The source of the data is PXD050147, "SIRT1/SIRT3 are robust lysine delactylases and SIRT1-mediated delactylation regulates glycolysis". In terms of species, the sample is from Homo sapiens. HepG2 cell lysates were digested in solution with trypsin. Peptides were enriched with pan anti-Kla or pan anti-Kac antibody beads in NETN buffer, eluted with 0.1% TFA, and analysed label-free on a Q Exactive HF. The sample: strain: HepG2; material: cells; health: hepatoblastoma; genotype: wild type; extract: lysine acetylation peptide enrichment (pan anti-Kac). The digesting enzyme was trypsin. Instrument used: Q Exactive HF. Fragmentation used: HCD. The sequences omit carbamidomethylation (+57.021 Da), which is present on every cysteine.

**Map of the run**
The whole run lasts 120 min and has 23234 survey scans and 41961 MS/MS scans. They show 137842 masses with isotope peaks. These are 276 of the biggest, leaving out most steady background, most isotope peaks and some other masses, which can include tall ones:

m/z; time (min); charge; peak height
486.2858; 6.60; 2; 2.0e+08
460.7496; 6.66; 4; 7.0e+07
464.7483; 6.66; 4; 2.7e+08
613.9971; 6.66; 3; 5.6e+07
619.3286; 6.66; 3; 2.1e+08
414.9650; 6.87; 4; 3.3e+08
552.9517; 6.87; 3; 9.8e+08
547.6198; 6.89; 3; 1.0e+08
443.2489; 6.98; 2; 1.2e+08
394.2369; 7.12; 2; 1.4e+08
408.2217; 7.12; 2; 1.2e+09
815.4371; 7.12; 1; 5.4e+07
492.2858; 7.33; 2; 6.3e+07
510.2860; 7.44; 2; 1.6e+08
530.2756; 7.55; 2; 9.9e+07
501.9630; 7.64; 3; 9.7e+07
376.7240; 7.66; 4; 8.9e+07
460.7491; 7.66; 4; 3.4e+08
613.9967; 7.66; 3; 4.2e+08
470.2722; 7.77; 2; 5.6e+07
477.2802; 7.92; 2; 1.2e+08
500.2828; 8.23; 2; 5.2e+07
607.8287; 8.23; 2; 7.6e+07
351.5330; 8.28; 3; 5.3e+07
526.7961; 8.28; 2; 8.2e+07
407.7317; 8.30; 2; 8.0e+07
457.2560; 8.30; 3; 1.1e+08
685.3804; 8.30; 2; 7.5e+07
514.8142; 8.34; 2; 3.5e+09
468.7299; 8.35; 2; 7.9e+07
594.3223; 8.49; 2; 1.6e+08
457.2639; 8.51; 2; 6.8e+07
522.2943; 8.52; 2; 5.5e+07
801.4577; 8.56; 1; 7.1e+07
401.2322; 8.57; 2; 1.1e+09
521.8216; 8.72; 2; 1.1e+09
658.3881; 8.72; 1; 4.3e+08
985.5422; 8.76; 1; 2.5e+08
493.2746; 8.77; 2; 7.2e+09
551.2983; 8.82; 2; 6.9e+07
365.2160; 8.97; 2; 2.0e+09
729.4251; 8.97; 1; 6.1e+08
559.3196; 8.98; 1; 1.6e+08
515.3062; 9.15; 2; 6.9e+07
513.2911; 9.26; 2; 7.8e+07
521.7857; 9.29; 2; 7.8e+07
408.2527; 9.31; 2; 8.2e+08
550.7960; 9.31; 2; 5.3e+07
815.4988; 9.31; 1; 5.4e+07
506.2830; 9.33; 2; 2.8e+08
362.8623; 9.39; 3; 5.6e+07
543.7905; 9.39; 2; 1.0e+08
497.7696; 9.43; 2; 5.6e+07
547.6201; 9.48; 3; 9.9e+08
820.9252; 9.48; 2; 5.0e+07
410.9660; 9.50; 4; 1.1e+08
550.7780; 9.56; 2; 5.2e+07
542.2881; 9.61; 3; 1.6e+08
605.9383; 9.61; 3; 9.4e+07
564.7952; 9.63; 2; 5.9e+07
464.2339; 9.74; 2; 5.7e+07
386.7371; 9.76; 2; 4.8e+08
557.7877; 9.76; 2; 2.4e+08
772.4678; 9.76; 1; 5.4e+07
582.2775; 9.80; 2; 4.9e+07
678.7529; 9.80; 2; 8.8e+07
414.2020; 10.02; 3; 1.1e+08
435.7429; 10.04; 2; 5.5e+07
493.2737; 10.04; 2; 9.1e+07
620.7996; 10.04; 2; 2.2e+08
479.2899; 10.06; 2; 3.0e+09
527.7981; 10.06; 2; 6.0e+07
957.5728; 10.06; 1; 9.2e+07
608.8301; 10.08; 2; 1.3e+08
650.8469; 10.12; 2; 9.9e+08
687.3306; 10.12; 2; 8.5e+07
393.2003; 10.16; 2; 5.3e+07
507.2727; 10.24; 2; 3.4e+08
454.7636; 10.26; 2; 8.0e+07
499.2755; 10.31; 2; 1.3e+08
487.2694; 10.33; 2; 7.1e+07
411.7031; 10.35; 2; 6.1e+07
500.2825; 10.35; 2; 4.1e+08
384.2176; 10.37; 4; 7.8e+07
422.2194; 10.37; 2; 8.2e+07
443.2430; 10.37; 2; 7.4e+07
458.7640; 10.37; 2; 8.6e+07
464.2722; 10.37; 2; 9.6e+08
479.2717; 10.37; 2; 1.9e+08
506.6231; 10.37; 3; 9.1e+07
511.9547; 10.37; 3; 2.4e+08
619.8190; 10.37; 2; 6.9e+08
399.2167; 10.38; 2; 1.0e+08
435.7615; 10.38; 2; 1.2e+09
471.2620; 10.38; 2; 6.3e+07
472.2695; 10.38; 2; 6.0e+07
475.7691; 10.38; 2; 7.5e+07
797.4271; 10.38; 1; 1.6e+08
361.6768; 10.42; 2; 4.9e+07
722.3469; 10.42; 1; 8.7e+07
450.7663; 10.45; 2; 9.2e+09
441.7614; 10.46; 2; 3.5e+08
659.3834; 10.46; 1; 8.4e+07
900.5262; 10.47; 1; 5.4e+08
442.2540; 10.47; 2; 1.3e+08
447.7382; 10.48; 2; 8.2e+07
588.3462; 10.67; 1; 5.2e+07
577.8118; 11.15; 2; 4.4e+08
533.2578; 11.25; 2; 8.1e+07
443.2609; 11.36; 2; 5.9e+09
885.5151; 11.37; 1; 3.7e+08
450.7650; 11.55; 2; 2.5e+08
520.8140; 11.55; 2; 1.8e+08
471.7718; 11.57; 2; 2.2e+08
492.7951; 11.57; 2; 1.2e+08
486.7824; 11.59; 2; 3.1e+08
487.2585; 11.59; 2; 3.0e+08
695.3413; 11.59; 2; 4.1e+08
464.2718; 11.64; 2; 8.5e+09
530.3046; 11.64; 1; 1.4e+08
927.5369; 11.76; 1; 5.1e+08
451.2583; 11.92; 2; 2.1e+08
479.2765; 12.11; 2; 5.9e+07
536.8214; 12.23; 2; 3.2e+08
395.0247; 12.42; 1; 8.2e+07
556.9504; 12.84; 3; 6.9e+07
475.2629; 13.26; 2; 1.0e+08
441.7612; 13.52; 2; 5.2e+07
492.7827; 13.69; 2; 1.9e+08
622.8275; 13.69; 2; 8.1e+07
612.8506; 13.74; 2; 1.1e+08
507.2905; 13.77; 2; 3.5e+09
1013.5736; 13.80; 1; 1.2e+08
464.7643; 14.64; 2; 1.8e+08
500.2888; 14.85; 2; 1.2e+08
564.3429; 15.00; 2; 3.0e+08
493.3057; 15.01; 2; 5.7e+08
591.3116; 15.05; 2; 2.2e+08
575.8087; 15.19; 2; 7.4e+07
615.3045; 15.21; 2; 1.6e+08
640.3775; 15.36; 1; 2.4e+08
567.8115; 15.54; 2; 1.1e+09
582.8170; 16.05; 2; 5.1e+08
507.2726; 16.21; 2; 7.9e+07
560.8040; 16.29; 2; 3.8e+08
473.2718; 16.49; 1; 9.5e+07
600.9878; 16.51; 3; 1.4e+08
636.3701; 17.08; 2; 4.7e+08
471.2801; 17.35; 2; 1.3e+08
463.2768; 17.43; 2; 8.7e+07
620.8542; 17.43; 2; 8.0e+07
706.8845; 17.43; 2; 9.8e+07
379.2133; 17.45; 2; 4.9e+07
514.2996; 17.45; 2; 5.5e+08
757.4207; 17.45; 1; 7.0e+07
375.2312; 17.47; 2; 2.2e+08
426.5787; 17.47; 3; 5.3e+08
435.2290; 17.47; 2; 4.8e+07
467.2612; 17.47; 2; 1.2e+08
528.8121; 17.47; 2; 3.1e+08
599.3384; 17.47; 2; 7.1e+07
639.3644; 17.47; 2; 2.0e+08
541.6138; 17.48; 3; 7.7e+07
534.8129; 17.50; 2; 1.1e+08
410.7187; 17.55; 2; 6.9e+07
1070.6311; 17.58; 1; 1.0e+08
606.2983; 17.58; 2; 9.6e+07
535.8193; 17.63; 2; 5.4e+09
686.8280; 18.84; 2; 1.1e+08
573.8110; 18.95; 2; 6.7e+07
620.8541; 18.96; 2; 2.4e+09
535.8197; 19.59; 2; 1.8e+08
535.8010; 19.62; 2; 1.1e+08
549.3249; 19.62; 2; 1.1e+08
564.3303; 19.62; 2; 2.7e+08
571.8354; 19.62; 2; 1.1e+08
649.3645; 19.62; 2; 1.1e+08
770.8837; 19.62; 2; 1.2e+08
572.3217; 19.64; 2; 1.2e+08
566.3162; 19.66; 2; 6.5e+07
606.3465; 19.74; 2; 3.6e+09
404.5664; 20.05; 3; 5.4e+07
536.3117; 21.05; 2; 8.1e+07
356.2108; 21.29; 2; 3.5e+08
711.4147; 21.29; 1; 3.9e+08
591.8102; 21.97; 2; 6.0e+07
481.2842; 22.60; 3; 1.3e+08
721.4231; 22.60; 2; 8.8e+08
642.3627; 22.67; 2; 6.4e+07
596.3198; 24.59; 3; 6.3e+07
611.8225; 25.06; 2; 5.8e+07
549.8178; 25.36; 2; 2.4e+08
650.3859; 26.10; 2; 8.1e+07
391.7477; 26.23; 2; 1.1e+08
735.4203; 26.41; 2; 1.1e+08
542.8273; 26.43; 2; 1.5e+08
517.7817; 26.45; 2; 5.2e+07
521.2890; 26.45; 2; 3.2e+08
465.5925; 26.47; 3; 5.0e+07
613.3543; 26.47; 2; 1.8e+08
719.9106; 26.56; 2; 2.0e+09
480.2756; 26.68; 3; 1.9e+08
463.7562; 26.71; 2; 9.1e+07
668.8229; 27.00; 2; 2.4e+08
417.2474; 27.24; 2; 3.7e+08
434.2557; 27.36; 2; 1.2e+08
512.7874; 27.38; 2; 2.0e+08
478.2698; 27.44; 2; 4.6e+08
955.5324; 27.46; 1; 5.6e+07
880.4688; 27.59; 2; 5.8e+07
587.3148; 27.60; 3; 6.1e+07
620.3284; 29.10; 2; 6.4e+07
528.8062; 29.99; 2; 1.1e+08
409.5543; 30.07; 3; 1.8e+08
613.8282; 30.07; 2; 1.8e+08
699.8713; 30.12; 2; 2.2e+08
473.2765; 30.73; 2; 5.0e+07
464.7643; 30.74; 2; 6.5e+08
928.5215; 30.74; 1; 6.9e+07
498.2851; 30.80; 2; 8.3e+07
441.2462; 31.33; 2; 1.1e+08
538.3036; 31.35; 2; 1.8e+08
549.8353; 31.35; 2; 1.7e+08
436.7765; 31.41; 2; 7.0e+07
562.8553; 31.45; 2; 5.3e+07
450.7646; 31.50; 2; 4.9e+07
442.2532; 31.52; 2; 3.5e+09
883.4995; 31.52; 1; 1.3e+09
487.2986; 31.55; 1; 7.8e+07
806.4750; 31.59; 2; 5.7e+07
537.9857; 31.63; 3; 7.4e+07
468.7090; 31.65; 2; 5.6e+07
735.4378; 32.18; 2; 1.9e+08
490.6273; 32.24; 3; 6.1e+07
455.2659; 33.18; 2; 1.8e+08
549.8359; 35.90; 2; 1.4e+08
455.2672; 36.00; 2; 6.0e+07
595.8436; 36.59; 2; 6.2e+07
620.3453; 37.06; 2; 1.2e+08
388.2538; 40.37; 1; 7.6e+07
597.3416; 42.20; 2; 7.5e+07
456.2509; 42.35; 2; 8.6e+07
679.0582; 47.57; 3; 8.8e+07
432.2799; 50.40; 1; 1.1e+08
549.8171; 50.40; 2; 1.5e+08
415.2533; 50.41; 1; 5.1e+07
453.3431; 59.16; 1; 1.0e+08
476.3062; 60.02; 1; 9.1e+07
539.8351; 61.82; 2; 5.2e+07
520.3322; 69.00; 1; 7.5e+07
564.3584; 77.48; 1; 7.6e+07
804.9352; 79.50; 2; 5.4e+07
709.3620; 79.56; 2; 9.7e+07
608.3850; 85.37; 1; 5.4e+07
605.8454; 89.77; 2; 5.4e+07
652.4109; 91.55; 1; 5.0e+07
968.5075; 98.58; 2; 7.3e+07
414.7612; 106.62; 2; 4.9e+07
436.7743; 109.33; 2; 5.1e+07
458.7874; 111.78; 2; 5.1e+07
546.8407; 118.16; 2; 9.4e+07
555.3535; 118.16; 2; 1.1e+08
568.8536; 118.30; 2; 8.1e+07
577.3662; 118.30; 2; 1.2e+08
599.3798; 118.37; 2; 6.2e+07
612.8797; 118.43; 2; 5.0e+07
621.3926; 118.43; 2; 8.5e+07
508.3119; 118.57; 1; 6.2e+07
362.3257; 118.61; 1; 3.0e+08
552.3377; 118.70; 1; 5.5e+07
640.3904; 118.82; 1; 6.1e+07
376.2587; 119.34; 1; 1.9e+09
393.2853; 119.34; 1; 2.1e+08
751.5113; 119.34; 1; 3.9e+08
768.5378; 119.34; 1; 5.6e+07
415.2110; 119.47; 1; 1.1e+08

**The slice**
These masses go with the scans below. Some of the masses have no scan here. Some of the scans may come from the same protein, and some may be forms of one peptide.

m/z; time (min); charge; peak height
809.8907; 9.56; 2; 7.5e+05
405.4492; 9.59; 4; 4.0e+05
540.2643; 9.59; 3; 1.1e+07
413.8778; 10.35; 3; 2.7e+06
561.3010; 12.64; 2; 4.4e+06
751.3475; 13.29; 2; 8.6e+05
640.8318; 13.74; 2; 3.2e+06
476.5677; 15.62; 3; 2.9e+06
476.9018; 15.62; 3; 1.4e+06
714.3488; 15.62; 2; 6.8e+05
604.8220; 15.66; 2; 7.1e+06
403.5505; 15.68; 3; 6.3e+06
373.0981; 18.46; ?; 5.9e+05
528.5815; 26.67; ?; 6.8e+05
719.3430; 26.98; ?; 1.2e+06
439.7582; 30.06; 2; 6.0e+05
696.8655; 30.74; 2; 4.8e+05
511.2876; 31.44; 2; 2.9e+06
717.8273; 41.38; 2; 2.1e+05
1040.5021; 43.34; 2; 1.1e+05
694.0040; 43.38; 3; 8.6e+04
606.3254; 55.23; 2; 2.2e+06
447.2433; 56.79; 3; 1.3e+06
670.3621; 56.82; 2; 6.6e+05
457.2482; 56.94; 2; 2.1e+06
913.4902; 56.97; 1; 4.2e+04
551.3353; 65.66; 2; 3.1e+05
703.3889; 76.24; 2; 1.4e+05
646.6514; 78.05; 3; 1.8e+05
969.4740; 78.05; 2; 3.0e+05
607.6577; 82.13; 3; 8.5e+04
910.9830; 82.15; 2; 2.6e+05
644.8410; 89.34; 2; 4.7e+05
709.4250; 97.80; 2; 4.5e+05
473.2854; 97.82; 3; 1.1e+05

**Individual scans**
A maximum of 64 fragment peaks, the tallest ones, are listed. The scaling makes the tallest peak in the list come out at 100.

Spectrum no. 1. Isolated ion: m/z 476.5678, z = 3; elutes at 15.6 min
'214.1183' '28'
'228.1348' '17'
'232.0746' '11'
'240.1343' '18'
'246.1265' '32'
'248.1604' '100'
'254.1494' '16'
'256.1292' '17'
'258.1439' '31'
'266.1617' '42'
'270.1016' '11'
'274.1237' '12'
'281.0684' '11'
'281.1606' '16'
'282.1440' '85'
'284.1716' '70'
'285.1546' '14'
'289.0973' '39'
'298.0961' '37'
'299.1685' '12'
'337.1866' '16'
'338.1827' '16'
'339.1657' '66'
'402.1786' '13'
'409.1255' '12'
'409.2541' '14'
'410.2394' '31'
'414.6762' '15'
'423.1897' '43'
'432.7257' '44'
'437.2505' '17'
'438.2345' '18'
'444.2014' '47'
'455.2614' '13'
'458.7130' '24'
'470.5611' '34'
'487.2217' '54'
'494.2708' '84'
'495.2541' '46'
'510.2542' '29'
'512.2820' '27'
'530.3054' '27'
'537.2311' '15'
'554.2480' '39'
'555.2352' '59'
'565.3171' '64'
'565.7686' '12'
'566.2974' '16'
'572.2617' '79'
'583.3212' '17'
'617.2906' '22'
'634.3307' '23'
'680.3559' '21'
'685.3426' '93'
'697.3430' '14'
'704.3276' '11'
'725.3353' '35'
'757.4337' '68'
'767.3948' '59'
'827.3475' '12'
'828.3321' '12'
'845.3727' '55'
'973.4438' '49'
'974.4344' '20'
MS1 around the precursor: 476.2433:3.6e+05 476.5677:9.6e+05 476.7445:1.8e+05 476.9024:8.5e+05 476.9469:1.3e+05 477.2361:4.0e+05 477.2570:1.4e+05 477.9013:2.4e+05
Possible sequences:
1. QK[Acetyl]GVGACIQCHK (prob. 0.55)
2. [Acetyl]-QKGVGACIQCHK (prob. 0.45)
Protein: Bromodomain-containing protein 1 (BRD1, O95696)
Ion assignments for the leading candidate: 214.12 [internal-GVG], 228.13 [b4++], 232.07 [internal-AC], 246.13 [internal-CI-CO], 266.16 [y2-H2O], 270.10 [internal-CH-CO], 274.12 [internal-CI], 281.16 [b2-H2O], 282.14 [b2-NH3], 284.17 [y2], 285.15 [internal-GVGA], 289.10 [internal-QC], 298.10 [internal-CH], 299.17 [b2], 338.18 [b3-H2O], 339.17 [b3-NH3], 402.18 [internal-CIQ], 414.68 [y6-NH3++], 423.19 [y6++], 437.25 [b4-H2O], 438.23 [b4-NH3], 444.20 [y3], 455.26 [b4], 458.71 [y7++], 470.56 [precursor-H2O+++], 487.22 [y8++], 494.27 [b5-H2O], 495.25 [b5-NH3], 512.28 [b5], 554.25 [y4-H2O], 555.24 [y4-NH3], 565.32 [b6-H2O], 566.30 [b6-NH3], 572.26 [y4], 583.32 [b6], 685.34 [y5], 725.34 [b7-H2O], 845.37 [y6], 973.44 [y8]

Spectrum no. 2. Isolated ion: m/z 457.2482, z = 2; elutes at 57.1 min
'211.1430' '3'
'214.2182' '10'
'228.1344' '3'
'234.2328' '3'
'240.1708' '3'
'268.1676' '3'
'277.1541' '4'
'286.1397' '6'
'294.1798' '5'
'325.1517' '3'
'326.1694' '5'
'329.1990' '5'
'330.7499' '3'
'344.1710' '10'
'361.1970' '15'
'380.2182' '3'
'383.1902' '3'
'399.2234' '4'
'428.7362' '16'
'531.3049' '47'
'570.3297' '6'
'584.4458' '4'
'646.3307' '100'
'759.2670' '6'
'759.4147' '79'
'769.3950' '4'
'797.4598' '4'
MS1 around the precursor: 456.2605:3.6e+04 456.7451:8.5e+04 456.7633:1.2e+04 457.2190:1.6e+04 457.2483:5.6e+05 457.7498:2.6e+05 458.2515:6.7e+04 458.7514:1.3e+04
Possible sequences:
1. GPLDK[Acetyl]WR (prob. 0.99)
Protein: Ribosomal protein uL16-like (RPL10L, Q96L21) (or a close relative)
Ion assignments: 211.14 [internal-PL], 240.17 [a3], 268.17 [b3], 277.15 [b5++], 286.14 [internal-DK[Acetyl]], 326.17 [internal-PLD], 344.17 [y2-NH3], 361.20 [y2], 380.22 [y5++], 383.19 [b4], 399.22 [internal-LDK[Acetyl]], 428.74 [y6++], 531.30 [y3], 646.33 [y4], 759.41 [y5]

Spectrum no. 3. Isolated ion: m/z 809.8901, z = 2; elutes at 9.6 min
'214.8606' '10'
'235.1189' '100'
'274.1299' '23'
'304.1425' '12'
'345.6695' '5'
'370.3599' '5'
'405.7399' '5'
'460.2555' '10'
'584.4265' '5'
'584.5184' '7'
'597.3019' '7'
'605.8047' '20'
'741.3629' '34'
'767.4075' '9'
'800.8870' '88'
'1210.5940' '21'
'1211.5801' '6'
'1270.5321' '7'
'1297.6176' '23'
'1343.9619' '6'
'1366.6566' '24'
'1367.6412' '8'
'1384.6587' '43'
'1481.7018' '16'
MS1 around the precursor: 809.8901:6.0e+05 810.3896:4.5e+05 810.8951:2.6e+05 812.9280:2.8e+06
Possible sequences:
1. HPSSPCSVK[Acetyl]HSPTR (prob. 0.99)
Protein: Bromodomain-containing protein 1 (BRD1, O95696)
Ion assignments: 235.12 [b2], 304.14 [b3-H2O], 460.26 [y4], 597.30 [y5], 605.80 [y10++], 741.36 [y13++], 767.41 [y6], 800.89 [precursor-H2O++], 1210.59 [y10], 1297.62 [y11], 1366.66 [y12-H2O], 1367.64 [y12-NH3], 1384.66 [y12], 1481.70 [y13]

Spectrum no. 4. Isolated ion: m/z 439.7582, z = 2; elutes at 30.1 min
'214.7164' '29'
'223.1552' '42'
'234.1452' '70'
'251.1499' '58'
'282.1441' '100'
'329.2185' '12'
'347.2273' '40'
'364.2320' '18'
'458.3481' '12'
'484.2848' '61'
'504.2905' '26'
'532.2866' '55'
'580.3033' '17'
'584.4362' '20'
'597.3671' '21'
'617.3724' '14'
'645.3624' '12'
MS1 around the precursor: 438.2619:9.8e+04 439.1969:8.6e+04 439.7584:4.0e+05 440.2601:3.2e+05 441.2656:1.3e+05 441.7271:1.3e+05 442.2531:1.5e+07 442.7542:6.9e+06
Possible sequences:
1. [Gln->pyro-Glu]-QK[Acetyl]IHISK (prob. 0.98)
Protein: Ribosomal protein uL16-like (RPL10L, Q96L21) (or a close relative)
Ion assignments: 223.16 [internal-IH-CO], 234.15 [y2], 251.15 [internal-IH], 282.14 [b2], 329.22 [y3-H2O], 347.23 [y3], 364.23 [internal-IHI], 484.28 [y4], 504.29 [a4], 532.29 [b4], 597.37 [y5], 617.37 [a5], 645.36 [b5]

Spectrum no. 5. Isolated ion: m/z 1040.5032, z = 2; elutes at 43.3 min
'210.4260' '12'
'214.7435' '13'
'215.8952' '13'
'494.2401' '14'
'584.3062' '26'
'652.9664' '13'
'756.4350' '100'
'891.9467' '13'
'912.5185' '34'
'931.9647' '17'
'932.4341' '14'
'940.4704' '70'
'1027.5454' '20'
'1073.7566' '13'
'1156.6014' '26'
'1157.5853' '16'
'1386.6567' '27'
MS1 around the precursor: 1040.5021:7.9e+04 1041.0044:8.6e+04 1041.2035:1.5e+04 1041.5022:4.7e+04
Possible sequences:
1. EAPGPNGATEEDGVPSK[Acetyl]VQR (prob. 0.90)
Protein: Choline-phosphate cytidylyltransferase A (PCYT1A, P49585)
Ion assignments: 494.24 [internal-PGPNGA], 756.44 [y6], 891.95 [y17++], 912.52 [y8], 931.96 [y18-NH3++], 940.47 [y18++], 1027.55 [y9], 1156.60 [y10]

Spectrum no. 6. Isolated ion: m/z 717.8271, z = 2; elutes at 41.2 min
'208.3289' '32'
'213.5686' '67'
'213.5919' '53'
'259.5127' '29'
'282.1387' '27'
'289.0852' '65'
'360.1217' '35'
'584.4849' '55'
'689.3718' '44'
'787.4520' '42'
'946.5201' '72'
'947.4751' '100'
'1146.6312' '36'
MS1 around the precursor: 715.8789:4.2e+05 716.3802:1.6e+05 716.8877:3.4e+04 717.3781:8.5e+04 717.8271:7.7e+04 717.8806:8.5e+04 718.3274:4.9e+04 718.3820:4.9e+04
Possible sequences:
1. [Acetyl]-MDAQCSAK[Acetyl]VNAR (prob. 0.90)
Protein: Choline-phosphate cytidylyltransferase A (PCYT1A, P49585)
Ion assignments: 289.09 [b2], 360.12 [b3], 787.45 [y7], 947.48 [y8]

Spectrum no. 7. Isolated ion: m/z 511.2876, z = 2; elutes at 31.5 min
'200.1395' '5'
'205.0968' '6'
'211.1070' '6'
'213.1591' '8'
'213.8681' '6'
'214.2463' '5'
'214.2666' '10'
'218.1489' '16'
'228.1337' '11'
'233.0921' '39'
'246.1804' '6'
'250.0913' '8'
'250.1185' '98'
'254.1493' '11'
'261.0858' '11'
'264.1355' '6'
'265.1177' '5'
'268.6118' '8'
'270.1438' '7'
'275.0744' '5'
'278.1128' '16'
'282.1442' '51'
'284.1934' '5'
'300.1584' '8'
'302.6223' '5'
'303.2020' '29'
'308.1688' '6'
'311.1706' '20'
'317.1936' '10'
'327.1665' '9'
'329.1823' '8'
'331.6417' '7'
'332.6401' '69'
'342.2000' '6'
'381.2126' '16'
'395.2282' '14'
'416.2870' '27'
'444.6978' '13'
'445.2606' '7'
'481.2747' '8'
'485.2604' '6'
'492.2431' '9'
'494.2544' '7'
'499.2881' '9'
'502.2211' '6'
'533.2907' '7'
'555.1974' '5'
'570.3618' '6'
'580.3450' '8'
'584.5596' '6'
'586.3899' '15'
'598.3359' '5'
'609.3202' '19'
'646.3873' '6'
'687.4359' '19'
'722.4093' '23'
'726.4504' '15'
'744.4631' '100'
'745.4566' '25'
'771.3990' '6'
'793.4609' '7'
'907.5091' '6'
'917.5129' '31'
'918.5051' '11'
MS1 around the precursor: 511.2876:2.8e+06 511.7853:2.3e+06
Possible sequences:
1. NYGTK[Acetyl]LGVK (prob. 0.99)
Protein: ATP-dependent 6-phosphofructokinase, liver type (PFKL, P17858)
Ion assignments: 246.18 [y2], 250.12 [a2], 261.09 [b2-NH3], 278.11 [b2], 303.20 [y3], 311.17 [internal-GTK[Acetyl]-H2O], 329.18 [internal-GTK[Acetyl]], 416.29 [y4], 445.26 [y8-H2O++], 492.24 [internal-YGTK[Acetyl]], 586.39 [y5], 687.44 [y6], 726.45 [y7-H2O], 744.46 [y7]

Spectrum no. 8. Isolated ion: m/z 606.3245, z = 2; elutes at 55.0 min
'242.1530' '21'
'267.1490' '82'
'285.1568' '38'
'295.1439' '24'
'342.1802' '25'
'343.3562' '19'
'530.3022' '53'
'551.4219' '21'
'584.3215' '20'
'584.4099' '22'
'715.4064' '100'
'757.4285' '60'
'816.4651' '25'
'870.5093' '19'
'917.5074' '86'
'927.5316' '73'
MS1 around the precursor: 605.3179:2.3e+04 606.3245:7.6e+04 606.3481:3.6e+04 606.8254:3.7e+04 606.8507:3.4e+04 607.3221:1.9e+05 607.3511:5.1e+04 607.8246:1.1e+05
Possible sequences:
1. FFTTPSK[Acetyl]SVR (prob. 0.90)
Protein: Ribosomal L1 domain-containing protein 1 (RSL1D1, O76021)
Ion assignments: 267.15 [a2], 295.14 [b2], 715.41 [y6], 816.47 [y7], 917.51 [y8]

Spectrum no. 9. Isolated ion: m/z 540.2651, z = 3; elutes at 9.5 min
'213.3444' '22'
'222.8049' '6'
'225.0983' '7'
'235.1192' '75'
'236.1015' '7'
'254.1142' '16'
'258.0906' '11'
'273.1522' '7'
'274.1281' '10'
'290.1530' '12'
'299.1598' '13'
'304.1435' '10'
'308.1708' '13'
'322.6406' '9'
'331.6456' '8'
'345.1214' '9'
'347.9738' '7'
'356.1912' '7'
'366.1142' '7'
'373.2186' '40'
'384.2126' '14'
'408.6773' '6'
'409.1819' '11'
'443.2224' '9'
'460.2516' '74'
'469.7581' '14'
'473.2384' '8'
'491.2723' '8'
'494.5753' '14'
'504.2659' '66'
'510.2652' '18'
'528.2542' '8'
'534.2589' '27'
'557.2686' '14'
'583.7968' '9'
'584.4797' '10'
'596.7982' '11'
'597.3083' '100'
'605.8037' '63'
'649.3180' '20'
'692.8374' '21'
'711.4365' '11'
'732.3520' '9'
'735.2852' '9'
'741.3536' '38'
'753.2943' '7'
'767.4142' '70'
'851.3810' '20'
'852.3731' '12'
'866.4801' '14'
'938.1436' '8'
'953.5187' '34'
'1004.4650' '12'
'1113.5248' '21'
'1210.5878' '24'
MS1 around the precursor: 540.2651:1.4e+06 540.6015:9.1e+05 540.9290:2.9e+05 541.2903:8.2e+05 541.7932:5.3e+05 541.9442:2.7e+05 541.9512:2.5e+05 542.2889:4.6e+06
Same neutral mass as scan 3, at another charge and at about the same time. Shared peaks include that scan's b2, y4, y5, y6, y10, y10++ and y13++.
Possible sequences:
1. HPSSPCSVK[Acetyl]HSPTR (prob. 0.99)
Protein: Bromodomain-containing protein 1 (BRD1, O95696)
Ion assignments: 225.10 [internal-HS], 235.12 [b2], 258.09 [internal-PC], 290.15 [y5-H2O++], 299.16 [y5++], 304.14 [b3-H2O], 308.17 [internal-K[Acetyl]H], 345.12 [internal-SPC], 356.19 [y3-NH3], 373.22 [y3], 384.21 [y6++], 409.18 [b4], 443.22 [y4-NH3], 460.25 [y4], 494.58 [y13+++], 534.26 [precursor-H2O+++], 557.27 [y9++], 596.80 [y10-H2O++], 597.31 [y5], 605.80 [y10++], 649.32 [y11++], 692.84 [y12++], 732.35 [y13-H2O++], 735.29 [b7-H2O], 741.35 [y13++], 753.29 [b7], 767.41 [y6], 852.37 [b8], 866.48 [y7], 953.52 [y8], 1004.47 [b9-H2O], 1113.52 [y9], 1210.59 [y10]

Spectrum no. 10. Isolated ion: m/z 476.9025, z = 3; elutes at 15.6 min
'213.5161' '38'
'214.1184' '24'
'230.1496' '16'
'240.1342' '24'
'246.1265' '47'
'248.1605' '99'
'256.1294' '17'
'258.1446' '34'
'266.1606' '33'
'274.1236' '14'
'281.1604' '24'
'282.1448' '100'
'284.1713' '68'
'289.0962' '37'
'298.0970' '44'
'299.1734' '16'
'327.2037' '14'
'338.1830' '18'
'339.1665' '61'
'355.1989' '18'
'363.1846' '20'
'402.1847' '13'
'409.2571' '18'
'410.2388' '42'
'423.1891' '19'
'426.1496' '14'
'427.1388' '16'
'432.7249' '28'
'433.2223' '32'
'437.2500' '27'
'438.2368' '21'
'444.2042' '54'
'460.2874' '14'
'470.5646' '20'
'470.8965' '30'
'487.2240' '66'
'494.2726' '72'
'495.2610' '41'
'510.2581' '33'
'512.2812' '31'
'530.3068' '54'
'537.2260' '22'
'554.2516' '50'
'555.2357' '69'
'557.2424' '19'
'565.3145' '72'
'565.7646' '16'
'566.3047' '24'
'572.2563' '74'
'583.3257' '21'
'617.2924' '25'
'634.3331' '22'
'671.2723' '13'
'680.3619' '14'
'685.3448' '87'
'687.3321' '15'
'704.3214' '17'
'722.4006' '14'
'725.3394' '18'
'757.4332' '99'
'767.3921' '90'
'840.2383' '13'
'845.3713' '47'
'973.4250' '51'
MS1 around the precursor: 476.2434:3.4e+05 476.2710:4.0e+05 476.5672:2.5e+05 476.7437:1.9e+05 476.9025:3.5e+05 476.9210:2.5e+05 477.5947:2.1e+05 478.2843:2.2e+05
Possible sequences:
1. QK[Acetyl]GVGACIQCHK isolated at M+1 (prob. 0.98)
Protein: Bromodomain-containing protein 1 (BRD1, O95696)
Ion assignments: 214.12 [internal-GVG], 246.13 [internal-CI-CO], 266.16 [y2-H2O], 274.12 [internal-CI], 281.16 [b2-H2O], 282.14 [b2-NH3], 284.17 [y2], 289.10 [internal-QC], 298.10 [internal-CH], 299.17 [b2], 327.20 [internal-K[Acetyl]GV], 338.18 [b3-H2O], 339.17 [b3-NH3], 423.19 [y6++], 437.25 [b4-H2O], 438.24 [b4-NH3], 444.20 [y3], 470.56 [precursor-H2O+++], 470.90 [precursor-NH3+++], 487.22 [y8++], 494.27 [b5-H2O], 495.26 [b5-NH3], 512.28 [b5], 554.25 [y4-H2O], 555.24 [y4-NH3], 565.31 [b6-H2O], 572.26 [y4], 583.33 [b6], 685.34 [y5], 725.34 [b7-H2O], 845.37 [y6], 973.43 [y8]

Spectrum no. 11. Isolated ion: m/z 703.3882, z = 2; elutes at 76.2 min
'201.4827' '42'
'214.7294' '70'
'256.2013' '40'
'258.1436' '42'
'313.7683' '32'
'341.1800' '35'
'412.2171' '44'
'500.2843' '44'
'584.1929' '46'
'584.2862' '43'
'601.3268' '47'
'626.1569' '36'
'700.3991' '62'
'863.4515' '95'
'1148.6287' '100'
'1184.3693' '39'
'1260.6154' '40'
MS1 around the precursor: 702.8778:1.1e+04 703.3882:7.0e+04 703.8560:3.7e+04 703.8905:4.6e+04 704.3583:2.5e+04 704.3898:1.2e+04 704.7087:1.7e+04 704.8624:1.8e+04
Possible sequences:
1. SK[Acetyl]TALYVTPLDR (prob. 0.90)
Protein: CGG triplet repeat-binding protein 1 (CGGBP1, Q9UFW8)
Ion assignments: 258.14 [b2], 341.18 [b3-H2O], 412.22 [b4-H2O], 500.28 [y4], 601.33 [y5], 700.40 [y6], 863.45 [y7], 1148.63 [y10]

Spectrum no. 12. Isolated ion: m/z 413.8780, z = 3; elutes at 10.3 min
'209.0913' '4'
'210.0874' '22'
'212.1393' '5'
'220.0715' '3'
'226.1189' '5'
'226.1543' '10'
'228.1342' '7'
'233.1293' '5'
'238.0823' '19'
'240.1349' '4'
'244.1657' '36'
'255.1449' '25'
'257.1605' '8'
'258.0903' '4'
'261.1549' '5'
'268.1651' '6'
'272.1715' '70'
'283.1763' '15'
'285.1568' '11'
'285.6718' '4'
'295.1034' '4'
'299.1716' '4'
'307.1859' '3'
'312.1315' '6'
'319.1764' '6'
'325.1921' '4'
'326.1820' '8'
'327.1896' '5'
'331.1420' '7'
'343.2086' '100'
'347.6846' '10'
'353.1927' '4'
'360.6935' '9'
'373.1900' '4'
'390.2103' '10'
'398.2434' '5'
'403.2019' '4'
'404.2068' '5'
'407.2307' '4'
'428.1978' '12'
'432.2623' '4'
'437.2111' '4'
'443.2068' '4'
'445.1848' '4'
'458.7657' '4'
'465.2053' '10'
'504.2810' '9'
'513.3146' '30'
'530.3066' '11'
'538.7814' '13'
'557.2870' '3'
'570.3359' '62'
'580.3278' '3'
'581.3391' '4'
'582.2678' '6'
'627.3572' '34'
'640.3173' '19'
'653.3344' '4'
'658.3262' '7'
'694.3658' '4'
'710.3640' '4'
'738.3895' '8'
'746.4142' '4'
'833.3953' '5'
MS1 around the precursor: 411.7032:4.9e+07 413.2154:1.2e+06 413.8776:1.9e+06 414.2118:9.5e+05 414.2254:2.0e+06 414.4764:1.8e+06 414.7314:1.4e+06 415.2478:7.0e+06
Possible sequences:
1. YCK[Acetyl]NKPYPK (prob. 0.60)
2. YCKNK[Acetyl]PYPK (prob. 0.30)
Protein: Ribosomal protein uL16-like (RPL10L, Q96L21) (or a close relative)
Ion assignments for the leading candidate: 226.15 [y2-H2O], 244.17 [y2], 407.23 [y3], 458.77 [y7++], 504.28 [y4], 538.78 [y8++], 746.41 [y6], 833.40 [b6]

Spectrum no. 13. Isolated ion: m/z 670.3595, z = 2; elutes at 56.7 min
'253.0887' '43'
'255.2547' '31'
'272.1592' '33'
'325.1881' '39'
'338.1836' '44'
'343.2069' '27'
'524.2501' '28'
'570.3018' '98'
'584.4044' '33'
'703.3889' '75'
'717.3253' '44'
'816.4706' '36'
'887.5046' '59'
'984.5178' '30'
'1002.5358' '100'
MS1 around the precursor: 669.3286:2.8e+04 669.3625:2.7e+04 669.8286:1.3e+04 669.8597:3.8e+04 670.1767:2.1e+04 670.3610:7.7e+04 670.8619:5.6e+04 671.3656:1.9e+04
Possible sequences:
1. SLHDALCVVK[Acetyl]R (prob. 0.99)
Protein: T-complex protein 1 subunit alpha (TCP1, P17987)
Ion assignments: 338.18 [b3], 524.25 [b5], 570.30 [y9++], 703.39 [y5], 816.47 [y6], 887.50 [y7], 984.52 [y8-H2O], 1002.54 [y8]

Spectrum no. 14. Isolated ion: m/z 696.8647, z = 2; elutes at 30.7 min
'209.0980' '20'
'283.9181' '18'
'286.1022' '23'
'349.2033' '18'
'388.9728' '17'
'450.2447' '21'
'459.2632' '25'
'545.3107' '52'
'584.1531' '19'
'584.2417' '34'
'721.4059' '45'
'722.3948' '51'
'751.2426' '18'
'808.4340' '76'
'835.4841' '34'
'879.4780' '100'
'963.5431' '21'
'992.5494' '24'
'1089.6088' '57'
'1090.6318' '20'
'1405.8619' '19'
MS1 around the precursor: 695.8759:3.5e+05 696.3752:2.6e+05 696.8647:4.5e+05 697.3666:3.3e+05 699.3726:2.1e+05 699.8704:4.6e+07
Possible sequences:
1. TSDPLASK[Acetyl]TTTTK (prob. 0.98)
Protein: Glutamine and serine-rich protein 1 (QSER1, Q2KHR3)
Ion assignments: 286.10 [b3-H2O], 349.20 [y3], 450.24 [y4], 545.31 [y10++], 721.41 [y6], 808.43 [y7], 879.48 [y8], 992.55 [y9], 1089.61 [y10]

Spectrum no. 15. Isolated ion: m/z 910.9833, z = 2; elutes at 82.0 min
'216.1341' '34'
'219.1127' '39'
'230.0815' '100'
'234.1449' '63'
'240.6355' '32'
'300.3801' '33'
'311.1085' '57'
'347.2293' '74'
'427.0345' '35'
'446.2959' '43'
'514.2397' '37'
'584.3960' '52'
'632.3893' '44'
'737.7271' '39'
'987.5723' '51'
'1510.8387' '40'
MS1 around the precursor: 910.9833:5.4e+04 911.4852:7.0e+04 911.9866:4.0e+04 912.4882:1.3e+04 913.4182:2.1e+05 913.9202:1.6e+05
Possible sequences:
1. YM[Oxidation]GPAGAK[Acetyl]NLQSVVLSK (prob. 0.90)
Protein: DNA mismatch repair protein Msh2 (MSH2, P43246)
Ion assignments: 216.13 [y2-H2O], 234.14 [y2], 311.11 [b2], 347.23 [y3], 446.30 [y4], 632.39 [y6], 987.57 [y9], 1510.84 [y15]

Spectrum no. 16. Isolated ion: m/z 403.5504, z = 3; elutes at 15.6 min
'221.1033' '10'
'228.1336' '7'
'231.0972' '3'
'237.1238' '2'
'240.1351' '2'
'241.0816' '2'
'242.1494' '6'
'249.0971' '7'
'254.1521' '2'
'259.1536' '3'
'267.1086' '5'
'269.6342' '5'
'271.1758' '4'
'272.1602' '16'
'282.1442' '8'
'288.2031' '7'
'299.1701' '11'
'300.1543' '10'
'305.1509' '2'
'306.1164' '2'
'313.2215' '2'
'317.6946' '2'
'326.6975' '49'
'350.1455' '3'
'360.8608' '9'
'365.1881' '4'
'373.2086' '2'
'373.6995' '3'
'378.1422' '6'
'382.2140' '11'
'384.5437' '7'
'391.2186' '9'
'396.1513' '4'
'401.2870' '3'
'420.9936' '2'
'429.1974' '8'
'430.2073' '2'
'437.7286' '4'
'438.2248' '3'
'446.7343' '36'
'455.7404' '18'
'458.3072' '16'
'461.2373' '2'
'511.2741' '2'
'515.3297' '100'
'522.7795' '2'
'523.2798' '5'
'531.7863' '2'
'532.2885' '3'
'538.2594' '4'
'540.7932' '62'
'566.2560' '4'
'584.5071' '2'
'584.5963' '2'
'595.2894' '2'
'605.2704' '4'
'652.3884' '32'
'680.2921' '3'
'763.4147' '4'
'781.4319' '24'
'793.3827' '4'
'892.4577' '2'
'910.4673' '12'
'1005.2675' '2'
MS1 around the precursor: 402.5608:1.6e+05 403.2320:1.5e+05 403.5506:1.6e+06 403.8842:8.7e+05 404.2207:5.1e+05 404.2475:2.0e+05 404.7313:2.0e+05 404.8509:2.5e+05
Possible sequences:
1. GAK[Acetyl]EEHGGLIR (prob. 0.99)
Protein: Splicing factor U2AF 65 kDa subunit (U2AF2, P26368)
Ion assignments: 228.13 [internal-GGL], 242.15 [internal-AK[Acetyl]], 249.10 [internal-EH-H2O], 267.11 [internal-EH], 271.18 [a3], 272.16 [internal-K[Acetyl]E-CO], 282.14 [b3-NH3], 288.20 [y2], 299.17 [b3], 300.15 [internal-K[Acetyl]E], 326.70 [y6++], 378.14 [internal-EEH-H2O], 382.21 [y7-H2O++], 384.54 [y10+++], 391.22 [y7++], 396.15 [internal-EEH], 401.29 [y3], 429.20 [internal-K[Acetyl]EE], 446.73 [y8-H2O++], 455.74 [y8++], 458.31 [y4], 515.33 [y5], 531.79 [y9-H2O++], 532.29 [y9-H2O++ isotope], 540.79 [y9++], 566.26 [internal-K[Acetyl]EEH], 652.39 [y6], 763.41 [y7-H2O], 781.43 [y7], 892.46 [y8-H2O], 910.47 [y8]

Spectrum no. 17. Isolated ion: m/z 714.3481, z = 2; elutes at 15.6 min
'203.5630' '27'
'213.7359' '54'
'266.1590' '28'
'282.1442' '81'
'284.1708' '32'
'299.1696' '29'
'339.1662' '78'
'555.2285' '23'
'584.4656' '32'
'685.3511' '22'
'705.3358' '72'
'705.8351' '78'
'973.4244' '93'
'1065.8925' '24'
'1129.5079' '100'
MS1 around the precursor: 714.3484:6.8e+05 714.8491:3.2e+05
Possible sequences:
1. QK[Acetyl]GVGACIQCHK (prob. 0.80)
2. [Acetyl]-QKGVGACIQCHK (prob. 0.05)
Protein: Bromodomain-containing protein 1 (BRD1, O95696)
Ion assignments for the leading candidate: 266.16 [y2-H2O], 282.14 [b2-NH3], 284.17 [y2], 299.17 [b2], 339.17 [b3-NH3], 555.23 [y4-NH3], 685.35 [y5], 705.34 [precursor-H2O++], 705.84 [precursor-NH3++], 973.42 [y8], 1129.51 [y10]

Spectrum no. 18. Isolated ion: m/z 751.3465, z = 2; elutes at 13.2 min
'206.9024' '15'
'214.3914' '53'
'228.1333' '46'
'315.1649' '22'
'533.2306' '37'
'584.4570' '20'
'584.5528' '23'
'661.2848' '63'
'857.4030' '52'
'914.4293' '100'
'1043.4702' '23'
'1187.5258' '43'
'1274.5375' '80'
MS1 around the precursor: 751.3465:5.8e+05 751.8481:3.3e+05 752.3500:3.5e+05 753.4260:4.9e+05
Possible sequences:
1. GK[Acetyl]SGSEGPVGAGEGDR (prob. 0.85)
2. another sequence or form (prob. 0.15)
Protein: Zinc finger and BTB domain-containing protein 4 (ZBTB4, Q9P1Z0)
Ion assignments: 228.13 [b2], 315.16 [b3], 533.23 [y5], 661.28 [y7], 857.40 [y9], 914.43 [y10], 1043.47 [y11], 1187.53 [y13]

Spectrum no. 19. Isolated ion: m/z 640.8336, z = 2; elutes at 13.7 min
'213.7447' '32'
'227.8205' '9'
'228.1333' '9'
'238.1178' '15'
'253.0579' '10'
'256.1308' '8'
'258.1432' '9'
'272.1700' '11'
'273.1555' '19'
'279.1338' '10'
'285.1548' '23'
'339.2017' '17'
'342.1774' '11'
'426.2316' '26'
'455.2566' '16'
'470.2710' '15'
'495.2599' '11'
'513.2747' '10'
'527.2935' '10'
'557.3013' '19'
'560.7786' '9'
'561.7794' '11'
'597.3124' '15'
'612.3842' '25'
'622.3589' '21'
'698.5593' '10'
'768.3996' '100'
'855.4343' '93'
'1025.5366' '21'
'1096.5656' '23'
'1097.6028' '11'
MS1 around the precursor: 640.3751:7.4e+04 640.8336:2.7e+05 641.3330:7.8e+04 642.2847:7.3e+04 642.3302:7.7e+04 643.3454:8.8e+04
Possible sequences:
1. SPAK[Acetyl]SPNPSTPR (prob. 0.99)
Protein: Ribosomal L1 domain-containing protein 1 (RSL1D1, O76021)
Ion assignments: 228.13 [a3], 238.12 [b3-H2O], 256.13 [b3], 258.14 [internal-K[Acetyl]S], 272.17 [y2], 339.20 [internal-PAK[Acetyl]], 426.23 [b4], 495.26 [b5-H2O], 513.27 [b5], 557.30 [y5], 597.31 [y11++], 768.40 [y7], 855.43 [y8], 1025.54 [y9], 1096.57 [y10]

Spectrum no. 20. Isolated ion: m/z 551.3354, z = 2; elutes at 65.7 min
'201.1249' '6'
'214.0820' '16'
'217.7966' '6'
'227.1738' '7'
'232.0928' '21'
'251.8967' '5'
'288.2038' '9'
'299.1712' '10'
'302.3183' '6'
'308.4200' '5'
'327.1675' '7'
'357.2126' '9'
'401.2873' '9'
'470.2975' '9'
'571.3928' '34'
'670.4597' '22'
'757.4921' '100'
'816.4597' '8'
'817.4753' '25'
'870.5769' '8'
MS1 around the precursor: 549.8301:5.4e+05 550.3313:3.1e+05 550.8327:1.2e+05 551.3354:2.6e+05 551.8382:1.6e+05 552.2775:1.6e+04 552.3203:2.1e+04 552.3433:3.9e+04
Possible sequences:
1. SGSISVK[Acetyl]IIR (prob. 0.99)
Protein: Arginine/serine-rich protein PNISR (PNISR, Q8TF01)
Ion assignments: 201.12 [internal-SI], 214.08 [b3-H2O], 227.17 [internal-II], 232.09 [b3], 288.20 [y2], 327.17 [b4-H2O], 357.21 [internal-SVK[Acetyl]], 401.29 [y3], 470.30 [internal-ISVK[Acetyl]], 571.39 [y4], 670.46 [y5], 757.49 [y6], 870.58 [y7]

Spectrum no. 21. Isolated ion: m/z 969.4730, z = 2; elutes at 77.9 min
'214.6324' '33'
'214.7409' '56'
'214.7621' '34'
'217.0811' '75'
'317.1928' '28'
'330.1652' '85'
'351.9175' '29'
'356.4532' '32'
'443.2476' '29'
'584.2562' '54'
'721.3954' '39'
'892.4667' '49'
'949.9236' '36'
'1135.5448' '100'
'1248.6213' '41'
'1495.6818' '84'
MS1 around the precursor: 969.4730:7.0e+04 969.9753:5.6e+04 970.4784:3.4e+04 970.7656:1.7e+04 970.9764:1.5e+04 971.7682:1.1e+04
Possible sequences:
1. SELISCIENGNYAK[Acetyl]AAR (prob. 0.99)
Protein: Bromodomain-containing protein 1 (BRD1, O95696)
Ion assignments: 217.08 [b2], 317.19 [y3], 330.17 [b3], 443.25 [b4], 721.40 [y6], 892.47 [y8], 1135.54 [y10], 1248.62 [y11], 1495.68 [y13]

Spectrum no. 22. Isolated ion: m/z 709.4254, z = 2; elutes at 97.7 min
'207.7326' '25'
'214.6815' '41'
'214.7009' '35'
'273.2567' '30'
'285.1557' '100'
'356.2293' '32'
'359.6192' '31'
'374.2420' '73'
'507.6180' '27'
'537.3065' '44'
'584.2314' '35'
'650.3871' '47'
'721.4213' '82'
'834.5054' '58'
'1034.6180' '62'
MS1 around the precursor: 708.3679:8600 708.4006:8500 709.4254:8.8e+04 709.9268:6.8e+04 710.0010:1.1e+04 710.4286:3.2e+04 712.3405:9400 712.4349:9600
Possible sequences:
1. VANVSLLALYK[Acetyl]GK (prob. 0.90)
2. VANVSLLALYKGK[Acetyl] (prob. 0.05)
Protein: Small ribosomal subunit protein uS12 (RPS23, P62266)
Ion assignments for the leading candidate: 285.16 [b3], 356.23 [y3-H2O], 374.24 [y3], 537.31 [y4], 650.39 [y5], 721.42 [y6], 834.51 [y7], 1034.62 [y9]

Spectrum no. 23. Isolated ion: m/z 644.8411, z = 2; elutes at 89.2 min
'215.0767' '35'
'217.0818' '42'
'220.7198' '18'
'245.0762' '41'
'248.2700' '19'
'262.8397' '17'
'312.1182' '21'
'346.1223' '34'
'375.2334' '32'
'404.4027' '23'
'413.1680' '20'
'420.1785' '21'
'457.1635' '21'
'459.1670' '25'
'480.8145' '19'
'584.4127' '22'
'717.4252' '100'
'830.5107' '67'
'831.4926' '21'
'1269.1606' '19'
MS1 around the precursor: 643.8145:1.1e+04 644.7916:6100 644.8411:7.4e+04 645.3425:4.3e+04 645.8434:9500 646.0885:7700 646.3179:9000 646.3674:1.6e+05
Possible sequences:
1. [Acetyl]-ATDELATK[Acetyl]LSR (prob. 0.90)
Protein: EF-hand domain-containing protein D2 (EFHD2, Q96C19)
Ion assignments: 312.12 [b3-H2O], 346.12 [internal-TDE], 375.23 [y3], 459.17 [b4], 717.43 [y6], 830.51 [y7]

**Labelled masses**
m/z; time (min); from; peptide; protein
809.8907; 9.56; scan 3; HPSSPCSVK[Acetyl]HSPTR; BRD1
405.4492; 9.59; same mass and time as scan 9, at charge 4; HPSSPCSVK[Acetyl]HSPTR; BRD1
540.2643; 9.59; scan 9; HPSSPCSVK[Acetyl]HSPTR; BRD1
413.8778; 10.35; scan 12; YCK[Acetyl]NKPYPK (site uncertain); RPL10L (or a close relative)
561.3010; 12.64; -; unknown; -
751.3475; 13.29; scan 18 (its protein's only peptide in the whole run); GK[Acetyl]SGSEGPVGAGEGDR; ZBTB4 (rests on one peptide)
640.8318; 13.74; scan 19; SPAK[Acetyl]SPNPSTPR; RSL1D1
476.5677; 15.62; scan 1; QK[Acetyl]GVGACIQCHK (site uncertain); BRD1
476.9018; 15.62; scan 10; QK[Acetyl]GVGACIQCHK isolated at M+1; BRD1
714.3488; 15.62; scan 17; QK[Acetyl]GVGACIQCHK (site uncertain); BRD1
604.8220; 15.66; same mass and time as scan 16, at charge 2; GAK[Acetyl]EEHGGLIR; U2AF2
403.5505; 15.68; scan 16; GAK[Acetyl]EEHGGLIR; U2AF2
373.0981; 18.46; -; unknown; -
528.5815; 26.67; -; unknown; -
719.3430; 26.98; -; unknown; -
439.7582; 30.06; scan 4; [Gln->pyro-Glu]-QK[Acetyl]IHISK; RPL10L (or a close relative)
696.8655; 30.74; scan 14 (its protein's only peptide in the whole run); TSDPLASK[Acetyl]TTTTK; QSER1 (rests on one peptide)
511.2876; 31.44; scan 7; NYGTK[Acetyl]LGVK; PFKL
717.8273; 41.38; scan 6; [Acetyl]-MDAQCSAK[Acetyl]VNAR; PCYT1A
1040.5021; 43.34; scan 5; EAPGPNGATEEDGVPSK[Acetyl]VQR; PCYT1A
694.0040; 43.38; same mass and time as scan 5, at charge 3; EAPGPNGATEEDGVPSK[Acetyl]VQR; PCYT1A
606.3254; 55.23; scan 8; FFTTPSK[Acetyl]SVR; RSL1D1
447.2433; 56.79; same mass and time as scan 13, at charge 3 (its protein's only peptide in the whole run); SLHDALCVVK[Acetyl]R; TCP1 (rests on one peptide)
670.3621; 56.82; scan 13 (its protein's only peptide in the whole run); SLHDALCVVK[Acetyl]R; TCP1 (rests on one peptide)
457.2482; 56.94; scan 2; GPLDK[Acetyl]WR; RPL10L (or a close relative)
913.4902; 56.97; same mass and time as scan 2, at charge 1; GPLDK[Acetyl]WR; RPL10L (or a close relative)
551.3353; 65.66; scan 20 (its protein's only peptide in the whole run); SGSISVK[Acetyl]IIR; PNISR (rests on one peptide)
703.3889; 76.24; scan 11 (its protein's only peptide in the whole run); SK[Acetyl]TALYVTPLDR; CGGBP1 (rests on one peptide)
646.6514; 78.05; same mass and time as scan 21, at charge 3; SELISCIENGNYAK[Acetyl]AAR; BRD1
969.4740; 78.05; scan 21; SELISCIENGNYAK[Acetyl]AAR; BRD1
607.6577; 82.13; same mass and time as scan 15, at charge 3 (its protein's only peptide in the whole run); YM[Oxidation]GPAGAK[Acetyl]NLQSVVLSK; MSH2 (rests on one peptide)
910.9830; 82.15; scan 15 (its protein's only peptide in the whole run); YM[Oxidation]GPAGAK[Acetyl]NLQSVVLSK; MSH2 (rests on one peptide)
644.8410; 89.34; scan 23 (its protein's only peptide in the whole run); [Acetyl]-ATDELATK[Acetyl]LSR; EFHD2 (rests on one peptide)
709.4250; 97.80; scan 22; VANVSLLALYK[Acetyl]GK (site uncertain); RPS23
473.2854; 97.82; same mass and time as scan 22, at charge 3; VANVSLLALYK[Acetyl]GK (site uncertain); RPS23

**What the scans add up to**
- Scans 1, 3, 9, 10, 17 and 21: 3 peptides of Bromodomain-containing protein 1 (BRD1, O95696). These scans cover residues 15-28, 332-343 and 890-906 of its 1058 residues.
- Scans 2, 4 and 12: 3 peptides of Ribosomal protein uL16-like (RPL10L, Q96L21). These scans cover residues 11-19, 163-169 and 204-210 of its 214 residues. Each could also come from a close relative.
- Scans 5 and 6: 2 peptides of Choline-phosphate cytidylyltransferase A (PCYT1A, P49585). These scans cover residues 1-12 and 17-36 of its 367 residues.
- Scans 8 and 19: 2 peptides of Ribosomal L1 domain-containing protein 1 (RSL1D1, O76021). These scans cover residues 392-403 and 462-471 of its 490 residues.